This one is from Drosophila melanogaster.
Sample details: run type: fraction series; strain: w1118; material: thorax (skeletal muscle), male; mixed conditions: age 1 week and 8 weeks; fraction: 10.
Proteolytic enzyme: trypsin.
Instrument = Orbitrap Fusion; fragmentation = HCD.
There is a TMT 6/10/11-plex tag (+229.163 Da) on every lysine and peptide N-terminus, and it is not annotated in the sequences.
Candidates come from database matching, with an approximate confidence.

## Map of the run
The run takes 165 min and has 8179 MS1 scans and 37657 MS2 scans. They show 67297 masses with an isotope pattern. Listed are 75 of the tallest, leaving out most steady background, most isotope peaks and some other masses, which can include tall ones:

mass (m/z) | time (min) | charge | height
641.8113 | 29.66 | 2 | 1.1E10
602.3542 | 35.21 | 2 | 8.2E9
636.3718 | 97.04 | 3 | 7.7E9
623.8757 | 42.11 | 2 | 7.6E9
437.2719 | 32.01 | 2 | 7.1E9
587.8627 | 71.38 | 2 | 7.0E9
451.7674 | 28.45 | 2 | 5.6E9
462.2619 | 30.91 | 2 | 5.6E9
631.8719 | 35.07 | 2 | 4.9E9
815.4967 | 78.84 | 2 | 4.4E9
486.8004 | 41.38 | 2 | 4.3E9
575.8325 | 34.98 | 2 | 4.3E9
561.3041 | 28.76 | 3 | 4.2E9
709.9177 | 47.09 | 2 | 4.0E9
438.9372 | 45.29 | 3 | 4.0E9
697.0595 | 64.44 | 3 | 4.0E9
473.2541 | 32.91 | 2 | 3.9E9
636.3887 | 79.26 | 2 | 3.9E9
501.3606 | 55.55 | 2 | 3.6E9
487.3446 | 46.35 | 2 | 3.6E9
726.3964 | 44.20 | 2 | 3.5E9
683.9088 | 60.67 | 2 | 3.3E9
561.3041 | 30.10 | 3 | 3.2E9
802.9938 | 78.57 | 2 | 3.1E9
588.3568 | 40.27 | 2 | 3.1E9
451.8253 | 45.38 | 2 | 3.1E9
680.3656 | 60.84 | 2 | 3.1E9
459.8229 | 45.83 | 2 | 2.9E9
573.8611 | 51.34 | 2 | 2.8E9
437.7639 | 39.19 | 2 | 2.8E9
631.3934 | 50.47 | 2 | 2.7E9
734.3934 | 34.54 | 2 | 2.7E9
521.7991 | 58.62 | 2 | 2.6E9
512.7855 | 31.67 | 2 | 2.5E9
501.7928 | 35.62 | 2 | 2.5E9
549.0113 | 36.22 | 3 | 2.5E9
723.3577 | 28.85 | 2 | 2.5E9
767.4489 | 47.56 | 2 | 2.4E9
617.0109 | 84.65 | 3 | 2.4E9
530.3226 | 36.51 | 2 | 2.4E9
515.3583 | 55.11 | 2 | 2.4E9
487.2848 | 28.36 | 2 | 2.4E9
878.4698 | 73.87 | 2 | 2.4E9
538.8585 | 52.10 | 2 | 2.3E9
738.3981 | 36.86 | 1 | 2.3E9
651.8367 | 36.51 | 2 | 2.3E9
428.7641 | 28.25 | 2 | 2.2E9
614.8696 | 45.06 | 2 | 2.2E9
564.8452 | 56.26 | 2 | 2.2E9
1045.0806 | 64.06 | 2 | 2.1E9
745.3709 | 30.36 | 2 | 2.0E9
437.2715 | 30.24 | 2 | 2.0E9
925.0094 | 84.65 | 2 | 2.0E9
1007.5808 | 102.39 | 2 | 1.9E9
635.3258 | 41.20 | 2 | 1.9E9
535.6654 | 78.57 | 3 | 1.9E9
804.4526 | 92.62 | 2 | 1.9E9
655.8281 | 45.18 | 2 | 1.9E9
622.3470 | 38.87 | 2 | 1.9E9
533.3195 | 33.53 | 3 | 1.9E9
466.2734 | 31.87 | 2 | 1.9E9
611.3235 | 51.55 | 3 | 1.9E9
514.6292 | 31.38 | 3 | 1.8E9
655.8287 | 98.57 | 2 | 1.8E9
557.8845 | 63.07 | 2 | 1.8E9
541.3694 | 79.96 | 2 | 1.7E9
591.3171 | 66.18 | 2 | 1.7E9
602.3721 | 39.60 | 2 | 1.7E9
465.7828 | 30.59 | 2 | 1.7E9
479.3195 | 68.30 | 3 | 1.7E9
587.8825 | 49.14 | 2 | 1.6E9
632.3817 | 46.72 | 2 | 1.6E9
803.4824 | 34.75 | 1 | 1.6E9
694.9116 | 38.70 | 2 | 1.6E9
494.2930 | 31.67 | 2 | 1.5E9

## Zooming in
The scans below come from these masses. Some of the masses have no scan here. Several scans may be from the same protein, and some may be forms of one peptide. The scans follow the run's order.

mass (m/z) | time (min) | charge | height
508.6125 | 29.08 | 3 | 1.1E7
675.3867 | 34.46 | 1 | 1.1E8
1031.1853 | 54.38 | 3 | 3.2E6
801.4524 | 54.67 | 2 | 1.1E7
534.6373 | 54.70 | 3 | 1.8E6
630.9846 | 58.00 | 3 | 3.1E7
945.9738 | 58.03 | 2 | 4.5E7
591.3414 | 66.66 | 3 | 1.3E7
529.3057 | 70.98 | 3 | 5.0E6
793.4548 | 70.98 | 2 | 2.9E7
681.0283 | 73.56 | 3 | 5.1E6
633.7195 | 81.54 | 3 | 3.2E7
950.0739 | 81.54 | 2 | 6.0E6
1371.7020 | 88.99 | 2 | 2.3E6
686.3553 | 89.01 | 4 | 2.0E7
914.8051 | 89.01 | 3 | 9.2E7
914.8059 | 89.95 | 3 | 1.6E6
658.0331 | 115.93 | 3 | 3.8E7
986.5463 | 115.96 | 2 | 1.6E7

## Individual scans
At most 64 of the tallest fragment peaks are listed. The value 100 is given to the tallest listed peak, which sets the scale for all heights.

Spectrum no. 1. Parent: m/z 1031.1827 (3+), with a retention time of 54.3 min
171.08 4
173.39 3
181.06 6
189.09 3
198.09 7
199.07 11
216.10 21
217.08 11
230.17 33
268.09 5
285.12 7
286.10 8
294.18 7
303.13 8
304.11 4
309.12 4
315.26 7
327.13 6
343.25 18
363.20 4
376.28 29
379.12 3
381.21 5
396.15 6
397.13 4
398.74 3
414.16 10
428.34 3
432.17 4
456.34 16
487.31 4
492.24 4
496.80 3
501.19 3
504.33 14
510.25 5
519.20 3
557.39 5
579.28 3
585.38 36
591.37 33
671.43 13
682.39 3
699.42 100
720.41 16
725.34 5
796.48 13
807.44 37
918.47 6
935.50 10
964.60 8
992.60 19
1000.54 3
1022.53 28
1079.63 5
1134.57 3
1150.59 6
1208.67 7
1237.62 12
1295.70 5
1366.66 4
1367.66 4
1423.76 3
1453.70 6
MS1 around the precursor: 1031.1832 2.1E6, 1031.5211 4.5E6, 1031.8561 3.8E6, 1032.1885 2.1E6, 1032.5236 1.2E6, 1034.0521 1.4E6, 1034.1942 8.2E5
Peptide call: LLENPPVSESQSQSESQSQSESQK, probability 99%
Source protein: Accessory gland protein Acp36DE (Acp36DE, Q9V3R1)
Marked peaks: 376.28 -> y(1), 504.33 -> y(2), 591.37 -> y(3), 720.41 -> y(4), 807.44 -> y(5), 935.50 -> y(6), 1022.53 -> y(7), 1150.59 -> y(8), 1237.62 -> y(9), 1366.66 -> y(10), 1453.70 -> y(11), 343.25 -> b(1), 456.34 -> b(2), 585.38 -> b(3), 699.42 -> b(4), 796.48 -> b(5), 992.60 -> b(7), 1079.63 -> b(8), 1208.67 -> b(9), 1295.70 -> b(10), 1423.76 -> b(11), 487.31 -> y(2)-NH3, 918.47 -> y(6)-NH3, 682.39 -> b(4)-NH3, 315.26 -> a(1), 428.34 -> a(2), 557.39 -> a(3), 671.43 -> a(4), 964.60 -> a(7), 189.09 -> SE-CO internal, 198.09 -> SQ-H2O internal, 199.07 -> SE-H2O internal, 216.10 -> SQ internal, 217.08 -> SE internal, 285.12 -> SQS-H2O internal, 286.10 -> SES-H2O internal, 294.18 -> PPV internal, 303.13 -> SQS internal, 304.11 -> SES internal, 381.21 -> PPVS internal, 432.17 -> SESQ internal, 510.25 -> PPVSE internal, 230.17 -> intact tag, 1367.66 -> y(10)+i

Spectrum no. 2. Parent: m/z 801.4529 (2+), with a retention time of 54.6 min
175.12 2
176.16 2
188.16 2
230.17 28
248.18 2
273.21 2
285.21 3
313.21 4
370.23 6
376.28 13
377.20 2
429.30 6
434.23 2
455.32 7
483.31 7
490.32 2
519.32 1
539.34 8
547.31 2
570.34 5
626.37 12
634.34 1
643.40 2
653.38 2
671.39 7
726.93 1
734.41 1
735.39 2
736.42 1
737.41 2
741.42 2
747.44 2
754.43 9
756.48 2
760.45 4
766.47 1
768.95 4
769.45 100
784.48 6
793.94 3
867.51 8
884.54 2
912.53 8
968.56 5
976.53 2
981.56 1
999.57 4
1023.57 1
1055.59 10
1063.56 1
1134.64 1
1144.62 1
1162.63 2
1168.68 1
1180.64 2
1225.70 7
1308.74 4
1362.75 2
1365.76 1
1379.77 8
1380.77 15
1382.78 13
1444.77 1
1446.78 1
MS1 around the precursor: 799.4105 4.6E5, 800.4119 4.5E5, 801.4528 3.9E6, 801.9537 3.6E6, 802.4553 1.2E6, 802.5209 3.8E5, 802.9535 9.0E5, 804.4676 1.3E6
Peptide call: M(ox)GISTLQSYK, probability 99%
Source protein: Glutamate synthase [NADH] (Glts, M9NFH8)
Marked peaks: 376.28 -> y(1), 539.34 -> y(2), 626.37 -> y(3), 754.43 -> y(4), 867.51 -> y(5), 968.56 -> y(6), 1055.59 -> y(7), 1168.68 -> y(8), 1225.70 -> y(9), 377.20 -> b(1), 434.23 -> b(2), 547.31 -> b(3), 634.34 -> b(4), 735.39 -> b(5), 976.53 -> b(7), 1063.56 -> b(8), 736.42 -> y(4)-H2O, 737.41 -> y(4)-NH3, 370.23 -> b(2)-CH4SO, 483.31 -> b(3)-CH4SO, 570.34 -> b(4)-CH4SO, 671.39 -> b(5)-CH4SO, 784.48 -> b(6)-CH4SO, 912.53 -> b(7)-CH4SO, 999.57 -> b(8)-CH4SO, 1162.63 -> b(9)-CH4SO, 519.32 -> a(3), 769.45 -> parent-CH4SO^2, 230.17 -> intact tag

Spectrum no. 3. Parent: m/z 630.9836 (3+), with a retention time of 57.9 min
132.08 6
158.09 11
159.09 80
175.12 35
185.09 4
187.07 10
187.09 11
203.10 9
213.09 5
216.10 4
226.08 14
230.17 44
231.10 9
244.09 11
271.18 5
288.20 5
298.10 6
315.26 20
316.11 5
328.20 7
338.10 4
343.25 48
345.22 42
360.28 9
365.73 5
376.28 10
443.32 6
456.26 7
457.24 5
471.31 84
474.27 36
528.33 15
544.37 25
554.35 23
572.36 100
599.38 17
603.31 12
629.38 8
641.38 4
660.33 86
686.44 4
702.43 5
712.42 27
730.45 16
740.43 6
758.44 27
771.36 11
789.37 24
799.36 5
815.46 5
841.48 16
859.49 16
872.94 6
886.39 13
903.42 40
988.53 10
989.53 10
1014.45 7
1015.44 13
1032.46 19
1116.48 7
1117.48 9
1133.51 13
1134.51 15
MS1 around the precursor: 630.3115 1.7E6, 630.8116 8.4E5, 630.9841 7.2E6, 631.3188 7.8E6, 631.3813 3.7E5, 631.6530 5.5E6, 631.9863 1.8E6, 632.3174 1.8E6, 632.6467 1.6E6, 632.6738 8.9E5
Peptide call: IQTWTENEGEEGLR, probability 99%
Source protein: Neuroglian (Nrg, P20241)
Marked peaks: 175.12 -> y(1), 288.20 -> y(2), 345.22 -> y(3), 474.27 -> y(4), 603.31 -> y(5), 660.33 -> y(6), 789.37 -> y(7), 903.42 -> y(8), 1032.46 -> y(9), 1133.51 -> y(10), 343.25 -> b(1), 471.31 -> b(2), 572.36 -> b(3), 758.44 -> b(4), 859.49 -> b(5), 988.53 -> b(6), 158.09 -> y(1)-NH3, 271.18 -> y(2)-NH3, 328.20 -> y(3)-NH3, 456.26 -> y(4)-H2O, 457.24 -> y(4)-NH3, 771.36 -> y(7)-H2O, 886.39 -> y(8)-NH3, 1014.45 -> y(9)-H2O, 1015.44 -> y(9)-NH3, 1116.48 -> y(10)-NH3, 554.35 -> b(3)-H2O, 740.43 -> b(4)-H2O, 841.48 -> b(5)-H2O, 315.26 -> a(1), 443.32 -> a(2), 544.37 -> a(3), 730.45 -> a(4), 187.07 -> EG internal, 203.10 -> TE-CO internal, 213.09 -> TE-H2O internal, 216.10 -> EN-CO internal, 226.08 -> EN-H2O internal, 231.10 -> TE internal, 244.09 -> EN internal, 298.10 -> EGE-H2O internal, 316.11 -> EGE internal, 159.09 -> imm W, 230.17 -> intact tag, 989.53 -> b(6)+i, 1117.48 -> y(10)-NH3+i, 1134.51 -> y(10)+i

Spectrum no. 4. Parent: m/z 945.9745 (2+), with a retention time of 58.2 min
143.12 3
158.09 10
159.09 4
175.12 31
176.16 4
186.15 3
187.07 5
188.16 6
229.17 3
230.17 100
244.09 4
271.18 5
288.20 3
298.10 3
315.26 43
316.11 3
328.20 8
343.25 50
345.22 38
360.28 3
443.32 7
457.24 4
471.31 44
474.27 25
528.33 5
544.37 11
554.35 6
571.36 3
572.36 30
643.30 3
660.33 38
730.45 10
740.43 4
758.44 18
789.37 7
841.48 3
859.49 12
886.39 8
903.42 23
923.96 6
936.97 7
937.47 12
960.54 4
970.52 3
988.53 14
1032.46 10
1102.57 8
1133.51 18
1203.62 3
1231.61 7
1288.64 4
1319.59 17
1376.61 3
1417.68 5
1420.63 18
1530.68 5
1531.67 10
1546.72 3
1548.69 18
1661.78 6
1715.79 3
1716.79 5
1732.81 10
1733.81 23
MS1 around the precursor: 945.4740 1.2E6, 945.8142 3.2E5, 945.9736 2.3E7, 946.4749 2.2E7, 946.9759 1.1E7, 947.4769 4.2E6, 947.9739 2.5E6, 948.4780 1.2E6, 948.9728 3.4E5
Same neutral mass as scan 3, at another charge and at about the same time. Recurring here: that scan's y(2), y(3), y(4), y(6), y(7), y(8), y(9) and y(10).
Peptide call: IQTWTENEGEEGLR, probability 99%
Source protein: Neuroglian (Nrg, P20241)
Marked peaks: 175.12 -> y(1), 288.20 -> y(2), 345.22 -> y(3), 474.27 -> y(4), 660.33 -> y(6), 789.37 -> y(7), 903.42 -> y(8), 1032.46 -> y(9), 1133.51 -> y(10), 1319.59 -> y(11), 1420.63 -> y(12), 1548.69 -> y(13), 343.25 -> b(1), 471.31 -> b(2), 572.36 -> b(3), 758.44 -> b(4), 859.49 -> b(5), 988.53 -> b(6), 1102.57 -> b(7), 1231.61 -> b(8), 1288.64 -> b(9), 1417.68 -> b(10), 1546.72 -> b(11), 158.09 -> y(1)-NH3, 271.18 -> y(2)-NH3, 328.20 -> y(3)-NH3, 457.24 -> y(4)-NH3, 643.30 -> y(6)-NH3, 886.39 -> y(8)-NH3, 1530.68 -> y(13)-H2O, 1531.67 -> y(13)-NH3, 554.35 -> b(3)-H2O, 740.43 -> b(4)-H2O, 841.48 -> b(5)-H2O, 970.52 -> b(6)-H2O, 315.26 -> a(1), 443.32 -> a(2), 544.37 -> a(3), 730.45 -> a(4), 960.54 -> a(6), 1203.62 -> a(8), 936.97 -> parent-H2O^2, 937.47 -> parent-NH3^2, 187.07 -> EG internal, 244.09 -> EN internal, 298.10 -> EGE-H2O internal, 316.11 -> EGE internal, 159.09 -> imm W, 230.17 -> intact tag

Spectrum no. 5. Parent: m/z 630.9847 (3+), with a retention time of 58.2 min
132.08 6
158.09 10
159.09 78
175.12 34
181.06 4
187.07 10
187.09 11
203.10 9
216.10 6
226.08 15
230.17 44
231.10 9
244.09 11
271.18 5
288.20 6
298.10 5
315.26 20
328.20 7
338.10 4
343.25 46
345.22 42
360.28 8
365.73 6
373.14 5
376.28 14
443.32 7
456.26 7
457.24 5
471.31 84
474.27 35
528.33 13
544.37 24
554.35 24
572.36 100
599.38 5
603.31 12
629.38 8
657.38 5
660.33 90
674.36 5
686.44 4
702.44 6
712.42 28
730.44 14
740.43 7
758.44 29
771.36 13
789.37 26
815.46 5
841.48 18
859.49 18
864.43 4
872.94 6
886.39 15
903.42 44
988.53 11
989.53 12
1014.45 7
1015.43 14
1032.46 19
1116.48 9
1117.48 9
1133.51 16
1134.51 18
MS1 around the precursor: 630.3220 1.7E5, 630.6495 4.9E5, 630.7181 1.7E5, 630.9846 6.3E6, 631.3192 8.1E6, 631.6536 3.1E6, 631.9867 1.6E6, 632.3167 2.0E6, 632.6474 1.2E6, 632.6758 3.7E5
The same neutral mass as scan 4, in a different charge state and at about the same time. Recurring here: scan 4's y(2), y(3), y(4), y(6), y(7), y(8), y(9) and y(10).
Peptide call: IQTWTENEGEEGLR, probability 99%
Source protein: Neuroglian (Nrg, P20241)
Marked peaks: 175.12 -> y(1), 288.20 -> y(2), 345.22 -> y(3), 474.27 -> y(4), 603.31 -> y(5), 660.33 -> y(6), 789.37 -> y(7), 903.42 -> y(8), 1032.46 -> y(9), 1133.51 -> y(10), 343.25 -> b(1), 471.31 -> b(2), 572.36 -> b(3), 758.44 -> b(4), 859.49 -> b(5), 988.53 -> b(6), 158.09 -> y(1)-NH3, 271.18 -> y(2)-NH3, 328.20 -> y(3)-NH3, 456.26 -> y(4)-H2O, 457.24 -> y(4)-NH3, 771.36 -> y(7)-H2O, 886.39 -> y(8)-NH3, 1014.45 -> y(9)-H2O, 1015.43 -> y(9)-NH3, 1116.48 -> y(10)-NH3, 554.35 -> b(3)-H2O, 740.43 -> b(4)-H2O, 841.48 -> b(5)-H2O, 315.26 -> a(1), 443.32 -> a(2), 544.37 -> a(3), 730.44 -> a(4), 187.07 -> EG internal, 203.10 -> TE-CO internal, 216.10 -> EN-CO internal, 226.08 -> EN-H2O internal, 231.10 -> TE internal, 244.09 -> EN internal, 373.14 -> ENE internal, 159.09 -> imm W, 230.17 -> intact tag, 989.53 -> b(6)+i, 1117.48 -> y(10)-NH3+i, 1134.51 -> y(10)+i

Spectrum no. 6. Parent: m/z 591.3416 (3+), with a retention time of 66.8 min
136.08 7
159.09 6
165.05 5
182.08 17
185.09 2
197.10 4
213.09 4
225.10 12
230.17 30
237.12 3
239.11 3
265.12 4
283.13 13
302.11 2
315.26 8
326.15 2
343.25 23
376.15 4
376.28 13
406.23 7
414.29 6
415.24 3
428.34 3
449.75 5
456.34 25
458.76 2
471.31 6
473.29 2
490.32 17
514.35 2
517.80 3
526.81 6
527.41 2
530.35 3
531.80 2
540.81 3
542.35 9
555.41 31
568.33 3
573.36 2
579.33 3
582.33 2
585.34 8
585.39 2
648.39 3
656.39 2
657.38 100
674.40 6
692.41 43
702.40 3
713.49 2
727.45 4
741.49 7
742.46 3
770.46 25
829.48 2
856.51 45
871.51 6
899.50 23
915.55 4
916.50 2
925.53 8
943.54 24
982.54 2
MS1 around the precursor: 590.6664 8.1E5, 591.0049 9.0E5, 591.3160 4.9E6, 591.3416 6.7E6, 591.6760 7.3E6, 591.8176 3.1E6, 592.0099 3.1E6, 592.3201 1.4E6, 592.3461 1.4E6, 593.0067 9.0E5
Peptide call: LIVWDSHTTNK, probability 99%
Source protein: Guanine nucleotide-binding protein subunit beta-1 (Gbeta13F, P26308)
Marked peaks: 376.28 -> y(1), 490.32 -> y(2), 692.41 -> y(4), 829.48 -> y(5), 415.24 -> y(5)^2, 916.50 -> y(6), 458.76 -> y(6)^2, 343.25 -> b(1), 456.34 -> b(2), 555.41 -> b(3), 741.49 -> b(4), 856.51 -> b(5), 943.54 -> b(6), 540.81 -> b(7)^2, 473.29 -> y(2)-NH3, 573.36 -> y(3)-H2O, 674.40 -> y(4)-H2O, 406.23 -> y(5)-H2O^2, 449.75 -> y(6)-H2O^2, 925.53 -> b(6)-H2O, 531.80 -> b(7)-H2O^2, 582.33 -> b(8)-H2O^2, 315.26 -> a(1), 428.34 -> a(2), 527.41 -> a(3), 713.49 -> a(4), 915.55 -> a(6), 585.34 -> parent-H2O^3, 197.10 -> SH-CO internal, 225.10 -> SH internal, 239.11 -> HT internal, 302.11 -> WD internal, 326.15 -> SHT internal, 159.09 -> imm W, 230.17 -> intact tag

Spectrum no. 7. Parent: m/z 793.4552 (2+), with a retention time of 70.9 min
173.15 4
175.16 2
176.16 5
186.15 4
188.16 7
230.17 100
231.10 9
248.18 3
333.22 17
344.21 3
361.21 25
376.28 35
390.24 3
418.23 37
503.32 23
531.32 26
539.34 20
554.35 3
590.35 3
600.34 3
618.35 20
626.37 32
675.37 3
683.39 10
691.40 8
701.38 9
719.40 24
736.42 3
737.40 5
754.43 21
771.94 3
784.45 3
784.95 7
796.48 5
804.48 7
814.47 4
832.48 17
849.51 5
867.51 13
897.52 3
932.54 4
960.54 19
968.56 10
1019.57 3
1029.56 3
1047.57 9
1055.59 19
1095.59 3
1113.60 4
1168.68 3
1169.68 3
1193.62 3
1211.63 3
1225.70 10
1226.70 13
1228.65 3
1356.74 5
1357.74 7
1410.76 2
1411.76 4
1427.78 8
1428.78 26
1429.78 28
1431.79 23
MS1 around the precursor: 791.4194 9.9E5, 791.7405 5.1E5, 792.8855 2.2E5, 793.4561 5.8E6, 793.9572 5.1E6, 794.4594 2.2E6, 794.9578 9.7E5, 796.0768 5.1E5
Against scan 2, the neutral mass is about 16.00 Da lighter. Recurring here: that scan's y(2), y(3), y(4), y(5), y(6), y(7), y(8) and y(9). Moved by the same mass: scan 2's b(1) to 361.21, b(2) to 418.23, b(3) to 531.32, b(4) to 618.35, b(5) to 719.40.
Peptide call: MGISTLQSYK, probability 99%
Source protein: Glutamate synthase [NADH] (Glts, M9NFH8)
Marked peaks: 376.28 -> y(1), 539.34 -> y(2), 626.37 -> y(3), 754.43 -> y(4), 867.51 -> y(5), 968.56 -> y(6), 1055.59 -> y(7), 1168.68 -> y(8), 1225.70 -> y(9), 361.21 -> b(1), 418.23 -> b(2), 531.32 -> b(3), 618.35 -> b(4), 719.40 -> b(5), 832.48 -> b(6), 960.54 -> b(7), 1047.57 -> b(8), 736.42 -> y(4)-H2O, 737.40 -> y(4)-NH3, 849.51 -> y(5)-H2O, 600.34 -> b(4)-H2O, 701.38 -> b(5)-H2O, 814.47 -> b(6)-H2O, 1029.56 -> b(8)-H2O, 333.22 -> a(1), 390.24 -> a(2), 503.32 -> a(3), 590.35 -> a(4), 691.40 -> a(5), 804.48 -> a(6), 932.54 -> a(7), 1019.57 -> a(8), 784.45 -> parent-H2O^2, 230.17 -> intact tag, 1169.68 -> y(8)+i, 1226.70 -> y(9)+i

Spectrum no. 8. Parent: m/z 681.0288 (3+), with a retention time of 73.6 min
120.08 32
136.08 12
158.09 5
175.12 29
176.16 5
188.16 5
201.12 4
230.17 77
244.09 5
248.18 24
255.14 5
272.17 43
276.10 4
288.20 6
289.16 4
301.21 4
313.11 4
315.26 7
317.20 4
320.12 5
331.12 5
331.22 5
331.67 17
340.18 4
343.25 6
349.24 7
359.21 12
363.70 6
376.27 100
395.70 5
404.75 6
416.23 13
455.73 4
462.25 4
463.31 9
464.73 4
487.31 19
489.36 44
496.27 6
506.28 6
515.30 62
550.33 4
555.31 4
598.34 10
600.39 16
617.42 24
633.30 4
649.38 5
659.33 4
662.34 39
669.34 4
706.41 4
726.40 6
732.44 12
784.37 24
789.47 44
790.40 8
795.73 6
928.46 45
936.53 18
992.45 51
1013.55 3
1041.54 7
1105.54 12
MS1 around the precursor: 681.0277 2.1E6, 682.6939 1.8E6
Peptide call: EGVM(ox)QSDLFGDQLK, probability 99%
Source protein: Glutamate synthase [NADH] (Glts, M9NFH8)
Marked peaks: 376.27 -> y(1), 489.36 -> y(2), 617.42 -> y(3), 732.44 -> y(4), 789.47 -> y(5), 936.53 -> y(6), 359.21 -> b(1), 416.23 -> b(2), 515.30 -> b(3), 662.34 -> b(4), 790.40 -> b(5), 992.45 -> b(7), 1105.54 -> b(8), 600.39 -> y(3)-NH3, 598.34 -> b(4)-CH4SO, 726.40 -> b(5)-CH4SO, 928.46 -> b(7)-CH4SO, 1041.54 -> b(8)-CH4SO, 331.22 -> a(1), 487.31 -> a(3), 244.09 -> DQ internal, 276.10 -> M(ox)Q internal, 313.11 -> QSD-H2O internal, 320.12 -> FGD internal, 331.12 -> QSD internal, 120.08 -> imm F, 230.17 -> intact tag

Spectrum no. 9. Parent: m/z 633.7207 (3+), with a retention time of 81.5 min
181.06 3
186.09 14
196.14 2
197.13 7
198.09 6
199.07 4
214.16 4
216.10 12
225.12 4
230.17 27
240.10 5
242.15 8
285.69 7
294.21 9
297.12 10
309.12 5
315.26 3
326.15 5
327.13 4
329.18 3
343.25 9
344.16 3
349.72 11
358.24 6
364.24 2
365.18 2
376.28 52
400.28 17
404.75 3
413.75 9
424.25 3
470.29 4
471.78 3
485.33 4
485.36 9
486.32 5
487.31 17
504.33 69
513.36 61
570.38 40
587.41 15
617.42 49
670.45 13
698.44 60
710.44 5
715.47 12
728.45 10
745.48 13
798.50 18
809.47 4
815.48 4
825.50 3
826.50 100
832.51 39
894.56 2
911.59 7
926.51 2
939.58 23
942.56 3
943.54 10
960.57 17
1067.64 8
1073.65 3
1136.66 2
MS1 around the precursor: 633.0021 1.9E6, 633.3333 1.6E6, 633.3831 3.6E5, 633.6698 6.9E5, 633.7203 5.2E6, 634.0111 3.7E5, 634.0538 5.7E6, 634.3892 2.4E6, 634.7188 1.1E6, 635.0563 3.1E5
Peptide call: LGLGQQIQSQLQK, probability 99%
Source protein: Accessory gland protein Acp36DE (Acp36DE, Q9V3R1)
Marked peaks: 376.28 -> y(1), 504.33 -> y(2), 617.42 -> y(3), 745.48 -> y(4), 832.51 -> y(5), 960.57 -> y(6), 1073.65 -> y(7), 343.25 -> b(1), 400.28 -> b(2), 513.36 -> b(3), 570.38 -> b(4), 698.44 -> b(5), 826.50 -> b(6), 939.58 -> b(7), 1067.64 -> b(8), 486.32 -> y(2)-H2O, 487.31 -> y(2)-NH3, 728.45 -> y(4)-NH3, 815.48 -> y(5)-NH3, 942.56 -> y(6)-H2O, 943.54 -> y(6)-NH3, 471.78 -> y(6)-H2O^2, 809.47 -> b(6)-NH3, 1136.66 -> b(9)-H2O, 315.26 -> a(1), 485.36 -> a(3), 670.45 -> a(5), 798.50 -> a(6), 911.59 -> a(7), 186.09 -> GQ internal, 198.09 -> QS-H2O internal, 214.16 -> QI-CO internal, 216.10 -> QS internal, 242.15 -> QI internal, 326.15 -> QSQ-H2O internal, 329.18 -> IQS internal, 344.16 -> QSQ internal, 230.17 -> intact tag

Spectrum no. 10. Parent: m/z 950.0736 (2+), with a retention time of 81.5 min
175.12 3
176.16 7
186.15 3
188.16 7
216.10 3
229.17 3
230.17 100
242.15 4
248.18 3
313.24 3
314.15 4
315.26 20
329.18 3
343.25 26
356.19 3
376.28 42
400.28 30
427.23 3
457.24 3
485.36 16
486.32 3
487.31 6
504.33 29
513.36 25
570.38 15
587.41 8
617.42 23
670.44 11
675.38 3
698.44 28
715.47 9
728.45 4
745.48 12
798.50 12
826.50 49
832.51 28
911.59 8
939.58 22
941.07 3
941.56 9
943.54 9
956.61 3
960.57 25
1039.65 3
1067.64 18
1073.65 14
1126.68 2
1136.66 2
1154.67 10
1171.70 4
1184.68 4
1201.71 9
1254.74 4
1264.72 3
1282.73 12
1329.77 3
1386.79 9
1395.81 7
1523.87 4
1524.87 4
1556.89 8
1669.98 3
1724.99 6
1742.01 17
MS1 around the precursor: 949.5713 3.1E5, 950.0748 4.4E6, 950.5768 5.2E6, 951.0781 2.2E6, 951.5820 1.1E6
Same neutral mass as scan 9, in a different charge state and at about the same time. Recurring here: that scan's b(8), y(1), y(2), y(3), y(4), y(5), y(6) and y(7).
Peptide call: LGLGQQIQSQLQK, probability 99%
Source protein: Accessory gland protein Acp36DE (Acp36DE, Q9V3R1)
Marked peaks: 376.28 -> y(1), 504.33 -> y(2), 617.42 -> y(3), 745.48 -> y(4), 832.51 -> y(5), 960.57 -> y(6), 1073.65 -> y(7), 1201.71 -> y(8), 1329.77 -> y(9), 1386.79 -> y(10), 1556.89 -> y(12), 343.25 -> b(1), 400.28 -> b(2), 513.36 -> b(3), 570.38 -> b(4), 698.44 -> b(5), 826.50 -> b(6), 939.58 -> b(7), 1067.64 -> b(8), 1154.67 -> b(9), 1282.73 -> b(10), 1395.81 -> b(11), 1523.87 -> b(12), 486.32 -> y(2)-H2O, 487.31 -> y(2)-NH3, 728.45 -> y(4)-NH3, 943.54 -> y(6)-NH3, 1184.68 -> y(8)-NH3, 1136.66 -> b(9)-H2O, 1264.72 -> b(10)-H2O, 315.26 -> a(1), 485.36 -> a(3), 670.44 -> a(5), 798.50 -> a(6), 911.59 -> a(7), 1039.65 -> a(8), 1126.68 -> a(9), 1254.74 -> a(10), 941.07 -> parent-H2O^2, 941.56 -> parent-NH3^2, 216.10 -> QS internal, 242.15 -> QI internal, 314.15 -> GQQ internal, 329.18 -> IQS internal, 356.19 -> GLGQ internal, 427.23 -> LGQQ internal, 457.24 -> QIQS internal, 230.17 -> intact tag, 1524.87 -> b(12)+i

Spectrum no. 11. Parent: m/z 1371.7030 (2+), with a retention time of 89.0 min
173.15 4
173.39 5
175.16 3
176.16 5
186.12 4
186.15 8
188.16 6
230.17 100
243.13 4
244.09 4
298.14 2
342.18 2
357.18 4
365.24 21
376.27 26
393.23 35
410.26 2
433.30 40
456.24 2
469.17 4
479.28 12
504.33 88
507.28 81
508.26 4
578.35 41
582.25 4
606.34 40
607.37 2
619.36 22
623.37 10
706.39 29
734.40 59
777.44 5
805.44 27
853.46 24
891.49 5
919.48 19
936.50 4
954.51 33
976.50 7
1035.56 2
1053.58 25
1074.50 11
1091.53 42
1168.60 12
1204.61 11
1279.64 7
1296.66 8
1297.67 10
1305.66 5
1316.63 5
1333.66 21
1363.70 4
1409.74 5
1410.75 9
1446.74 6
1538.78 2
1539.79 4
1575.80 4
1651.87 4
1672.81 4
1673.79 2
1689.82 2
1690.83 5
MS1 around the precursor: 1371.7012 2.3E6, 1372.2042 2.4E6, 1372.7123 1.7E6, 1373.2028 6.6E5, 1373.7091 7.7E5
Peptide call: YNVQANGDLEIQDVTFSDAGK, probability 99%
Source protein: Neuroglian (Nrg, P20241)
Marked peaks: 376.27 -> y(1), 433.30 -> y(2), 504.33 -> y(3), 619.36 -> y(4), 706.39 -> y(5), 853.46 -> y(6), 954.51 -> y(7), 1053.58 -> y(8), 1168.60 -> y(9), 1296.66 -> y(10), 1409.74 -> y(11), 1538.78 -> y(12), 1651.87 -> y(13), 393.23 -> b(1), 507.28 -> b(2), 606.34 -> b(3), 734.40 -> b(4), 805.44 -> b(5), 919.48 -> b(6), 976.50 -> b(7), 1091.53 -> b(8), 1204.61 -> b(9), 1333.66 -> b(10), 1446.74 -> b(11), 1689.82 -> b(13), 936.50 -> y(7)-H2O, 1035.56 -> y(8)-H2O, 1279.64 -> y(10)-NH3, 1074.50 -> b(8)-NH3, 1316.63 -> b(10)-NH3, 1672.81 -> b(13)-NH3, 365.24 -> a(1), 479.28 -> a(2), 578.35 -> a(3), 777.44 -> a(5), 891.49 -> a(6), 1305.66 -> a(10), 243.13 -> LE internal, 244.09 -> QD internal, 342.18 -> NVQ internal, 357.18 -> IQD internal, 456.24 -> IQDV internal, 230.17 -> intact tag, 1297.67 -> y(10)+i, 1410.75 -> y(11)+i

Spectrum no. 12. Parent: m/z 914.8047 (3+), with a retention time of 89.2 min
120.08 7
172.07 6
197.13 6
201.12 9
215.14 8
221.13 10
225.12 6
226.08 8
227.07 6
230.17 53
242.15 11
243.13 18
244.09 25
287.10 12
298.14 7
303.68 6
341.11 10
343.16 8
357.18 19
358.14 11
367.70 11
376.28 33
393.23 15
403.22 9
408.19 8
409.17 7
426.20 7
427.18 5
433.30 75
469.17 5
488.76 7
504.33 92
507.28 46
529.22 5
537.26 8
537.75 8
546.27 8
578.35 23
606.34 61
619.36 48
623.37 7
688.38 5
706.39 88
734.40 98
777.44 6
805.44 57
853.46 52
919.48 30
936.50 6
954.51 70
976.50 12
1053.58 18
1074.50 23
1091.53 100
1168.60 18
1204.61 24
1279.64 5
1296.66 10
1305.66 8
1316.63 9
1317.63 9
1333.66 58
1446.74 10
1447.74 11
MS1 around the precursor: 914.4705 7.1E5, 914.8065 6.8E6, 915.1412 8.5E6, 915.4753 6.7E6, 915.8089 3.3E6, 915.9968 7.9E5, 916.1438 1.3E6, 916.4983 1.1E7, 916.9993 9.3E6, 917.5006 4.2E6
The same neutral mass as scan 11, at another charge and at about the same time. Shared peaks include that scan's y(3), y(4), y(5), y(6), y(7), y(8), y(9) and y(10).
Peptide call: YNVQANGDLEIQDVTFSDAGK, probability 99%
Source protein: Neuroglian (Nrg, P20241)
Marked peaks: 376.28 -> y(1), 433.30 -> y(2), 504.33 -> y(3), 619.36 -> y(4), 706.39 -> y(5), 853.46 -> y(6), 954.51 -> y(7), 1053.58 -> y(8), 1168.60 -> y(9), 1296.66 -> y(10), 393.23 -> b(1), 507.28 -> b(2), 606.34 -> b(3), 734.40 -> b(4), 805.44 -> b(5), 919.48 -> b(6), 976.50 -> b(7), 1091.53 -> b(8), 1204.61 -> b(9), 1333.66 -> b(10), 1446.74 -> b(11), 688.38 -> y(5)-H2O, 936.50 -> y(7)-H2O, 1279.64 -> y(10)-NH3, 1074.50 -> b(8)-NH3, 1316.63 -> b(10)-NH3, 578.35 -> a(3), 777.44 -> a(5), 1305.66 -> a(10), 172.07 -> NG internal, 201.12 -> VT internal, 215.14 -> LE-CO internal, 225.12 -> LE-H2O internal, 242.15 -> IQ internal, 243.13 -> LE internal, 244.09 -> QD internal, 287.10 -> NGD internal, 343.16 -> QDV internal, 357.18 -> IQD internal, 358.14 -> ANGD internal, 120.08 -> imm F, 230.17 -> intact tag, 1317.63 -> b(10)-NH3+i, 1447.74 -> b(11)+i

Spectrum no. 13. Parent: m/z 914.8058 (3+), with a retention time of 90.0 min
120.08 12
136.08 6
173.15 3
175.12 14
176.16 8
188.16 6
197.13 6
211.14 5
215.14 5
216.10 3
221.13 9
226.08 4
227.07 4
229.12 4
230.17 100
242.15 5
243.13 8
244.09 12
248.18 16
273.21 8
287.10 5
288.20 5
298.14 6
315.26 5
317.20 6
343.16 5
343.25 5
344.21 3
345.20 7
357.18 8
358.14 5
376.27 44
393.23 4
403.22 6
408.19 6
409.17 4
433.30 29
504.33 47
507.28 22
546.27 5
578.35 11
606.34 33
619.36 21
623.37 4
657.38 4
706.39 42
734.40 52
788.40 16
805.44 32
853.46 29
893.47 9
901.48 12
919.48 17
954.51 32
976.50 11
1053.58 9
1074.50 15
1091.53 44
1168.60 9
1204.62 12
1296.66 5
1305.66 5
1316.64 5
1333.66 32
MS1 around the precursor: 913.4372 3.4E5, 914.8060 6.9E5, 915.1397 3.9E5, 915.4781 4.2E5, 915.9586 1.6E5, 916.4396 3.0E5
Same precursor as scan 12. Recurring here: that scan's y(3), y(4), y(5), y(6), y(7), y(8), y(9) and y(10).
Peptide call: YNVQANGDLEIQDVTFSDAGK, probability 99%
Source protein: Neuroglian (Nrg, P20241)
Marked peaks: 376.27 -> y(1), 433.30 -> y(2), 504.33 -> y(3), 619.36 -> y(4), 706.39 -> y(5), 853.46 -> y(6), 954.51 -> y(7), 1053.58 -> y(8), 1168.60 -> y(9), 1296.66 -> y(10), 393.23 -> b(1), 507.28 -> b(2), 606.34 -> b(3), 734.40 -> b(4), 805.44 -> b(5), 919.48 -> b(6), 976.50 -> b(7), 1091.53 -> b(8), 1204.62 -> b(9), 1333.66 -> b(10), 1074.50 -> b(8)-NH3, 1316.64 -> b(10)-NH3, 578.35 -> a(3), 1305.66 -> a(10), 215.14 -> LE-CO internal, 216.10 -> QD-CO internal, 229.12 -> DL internal, 242.15 -> IQ internal, 243.13 -> LE internal, 244.09 -> QD internal, 287.10 -> NGD internal, 343.16 -> QDV internal, 357.18 -> IQD internal, 358.14 -> ANGD internal, 120.08 -> imm F, 136.08 -> imm Y, 230.17 -> intact tag

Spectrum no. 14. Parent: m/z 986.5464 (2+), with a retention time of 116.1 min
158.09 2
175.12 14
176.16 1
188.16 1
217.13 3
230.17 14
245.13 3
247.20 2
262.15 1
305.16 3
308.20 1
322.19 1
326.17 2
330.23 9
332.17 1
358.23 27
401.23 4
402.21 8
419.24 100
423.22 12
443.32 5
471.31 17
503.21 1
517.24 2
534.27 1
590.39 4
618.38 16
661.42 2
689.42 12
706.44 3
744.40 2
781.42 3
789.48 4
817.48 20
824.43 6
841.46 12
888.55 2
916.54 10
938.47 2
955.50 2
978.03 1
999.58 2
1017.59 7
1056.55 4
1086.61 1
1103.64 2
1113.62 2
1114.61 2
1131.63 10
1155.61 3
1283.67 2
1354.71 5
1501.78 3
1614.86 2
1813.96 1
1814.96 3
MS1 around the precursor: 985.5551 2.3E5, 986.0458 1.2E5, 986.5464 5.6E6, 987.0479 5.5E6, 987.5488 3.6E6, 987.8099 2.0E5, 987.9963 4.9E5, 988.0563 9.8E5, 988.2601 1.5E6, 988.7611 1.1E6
Peptide call: QLFAQVTNPPIDPFR, probability 99%
Source protein: Glutamate synthase [NADH] (Glts, M9NFH8)
Marked peaks: 175.12 -> y(1), 322.19 -> y(2), 419.24 -> y(3), 534.27 -> y(4), 744.40 -> y(6), 841.46 -> y(7), 955.50 -> y(8), 1056.55 -> y(9), 1155.61 -> y(10), 1283.67 -> y(11), 1354.71 -> y(12), 1501.78 -> y(13), 1614.86 -> y(14), 358.23 -> b(1), 471.31 -> b(2), 618.38 -> b(3), 689.42 -> b(4), 817.48 -> b(5), 916.54 -> b(6), 1017.59 -> b(7), 1131.63 -> b(8), 158.09 -> y(1)-NH3, 305.16 -> y(2)-NH3, 401.23 -> y(3)-H2O, 402.21 -> y(3)-NH3, 517.24 -> y(4)-NH3, 824.43 -> y(7)-NH3, 938.47 -> y(8)-NH3, 999.58 -> b(7)-H2O, 1113.62 -> b(8)-H2O, 1114.61 -> b(8)-NH3, 330.23 -> a(1), 443.32 -> a(2), 590.39 -> a(3), 661.42 -> a(4), 789.48 -> a(5), 888.55 -> a(6), 1103.64 -> a(8), 978.03 -> parent-NH3^2, 217.13 -> PF-CO internal, 245.13 -> PF internal, 308.20 -> PPI internal, 326.17 -> PID internal, 423.22 -> PPID internal, 230.17 -> intact tag

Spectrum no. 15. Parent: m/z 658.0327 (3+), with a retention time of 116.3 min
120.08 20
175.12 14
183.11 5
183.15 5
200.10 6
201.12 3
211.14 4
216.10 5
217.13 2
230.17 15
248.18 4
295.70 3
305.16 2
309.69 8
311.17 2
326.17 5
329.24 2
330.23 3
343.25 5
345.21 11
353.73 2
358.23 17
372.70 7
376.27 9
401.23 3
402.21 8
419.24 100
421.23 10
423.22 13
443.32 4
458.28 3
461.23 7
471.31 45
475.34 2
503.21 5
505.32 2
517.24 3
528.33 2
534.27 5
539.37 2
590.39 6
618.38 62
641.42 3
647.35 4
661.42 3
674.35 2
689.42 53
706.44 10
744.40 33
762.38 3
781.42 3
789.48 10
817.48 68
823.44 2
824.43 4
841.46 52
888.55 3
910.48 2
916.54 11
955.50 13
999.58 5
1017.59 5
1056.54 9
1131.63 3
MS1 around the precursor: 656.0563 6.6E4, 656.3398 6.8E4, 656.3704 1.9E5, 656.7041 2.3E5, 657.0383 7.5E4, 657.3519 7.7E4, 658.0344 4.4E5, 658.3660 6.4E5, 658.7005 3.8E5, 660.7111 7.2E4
The same neutral mass as scan 14, at another charge and at about the same time. The peaks in common include that scan's b(8), y(1), y(3), y(4), y(6), y(7), y(8) and y(9).
Peptide call: QLFAQVTNPPIDPFR, probability 99%
Source protein: Glutamate synthase [NADH] (Glts, M9NFH8)
Marked peaks: 175.12 -> y(1), 419.24 -> y(3), 534.27 -> y(4), 647.35 -> y(5), 744.40 -> y(6), 372.70 -> y(6)^2, 841.46 -> y(7), 421.23 -> y(7)^2, 955.50 -> y(8), 1056.54 -> y(9), 358.23 -> b(1), 471.31 -> b(2), 618.38 -> b(3), 689.42 -> b(4), 817.48 -> b(5), 916.54 -> b(6), 1017.59 -> b(7), 1131.63 -> b(8), 305.16 -> y(2)-NH3, 401.23 -> y(3)-H2O, 402.21 -> y(3)-NH3, 517.24 -> y(4)-NH3, 823.44 -> y(7)-H2O, 824.43 -> y(7)-NH3, 999.58 -> b(7)-H2O, 330.23 -> a(1), 443.32 -> a(2), 590.39 -> a(3), 661.42 -> a(4), 789.48 -> a(5), 888.55 -> a(6), 183.11 -> VT-H2O internal, 183.15 -> PI-CO internal, 200.10 -> AQ internal, 201.12 -> VT internal, 211.14 -> PI internal, 216.10 -> TN internal, 326.17 -> PID internal, 423.22 -> PPID internal, 120.08 -> imm F, 230.17 -> intact tag

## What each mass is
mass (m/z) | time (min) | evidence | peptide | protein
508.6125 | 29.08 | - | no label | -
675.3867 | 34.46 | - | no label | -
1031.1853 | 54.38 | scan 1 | LLENPPVSESQSQSESQSQSESQK | Acp36DE
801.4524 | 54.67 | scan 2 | M(ox)GISTLQSYK | Glts
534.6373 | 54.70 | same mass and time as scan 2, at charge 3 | M(ox)GISTLQSYK | Glts
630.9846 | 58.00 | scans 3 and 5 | IQTWTENEGEEGLR | Nrg
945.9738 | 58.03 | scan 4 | IQTWTENEGEEGLR | Nrg
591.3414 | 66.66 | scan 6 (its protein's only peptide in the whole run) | LIVWDSHTTNK | Gbeta13F (rests on one peptide)
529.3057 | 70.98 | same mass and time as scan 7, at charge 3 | MGISTLQSYK | Glts
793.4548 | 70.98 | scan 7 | MGISTLQSYK | Glts
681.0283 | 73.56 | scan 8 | EGVM(ox)QSDLFGDQLK | Glts
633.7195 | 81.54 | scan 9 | LGLGQQIQSQLQK | Acp36DE
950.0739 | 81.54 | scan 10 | LGLGQQIQSQLQK | Acp36DE
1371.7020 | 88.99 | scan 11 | YNVQANGDLEIQDVTFSDAGK | Nrg
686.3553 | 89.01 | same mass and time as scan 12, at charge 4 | YNVQANGDLEIQDVTFSDAGK | Nrg
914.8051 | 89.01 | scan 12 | YNVQANGDLEIQDVTFSDAGK | Nrg
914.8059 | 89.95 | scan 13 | YNVQANGDLEIQDVTFSDAGK | Nrg
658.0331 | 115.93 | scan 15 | QLFAQVTNPPIDPFR | Glts
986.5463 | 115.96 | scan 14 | QLFAQVTNPPIDPFR | Glts

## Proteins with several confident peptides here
- Scans 1, 9 and 10: 2 peptides of Accessory gland protein Acp36DE (Acp36DE, Q9V3R1). These scans cover residues 223-246 and 366-378 of its 912 residues.
- Scans 2, 7, 8, 14 and 15: 3 peptides of Glutamate synthase [NADH] (Glts, M9NFH8). These scans cover residues 332-345, 594-608 and 808-817 of its 2115 residues.
- Scans 3, 4, 5, 11, 12 and 13: 2 peptides of Neuroglian (Nrg, P20241). These scans cover residues 477-497 and 854-867 of its 1302 residues.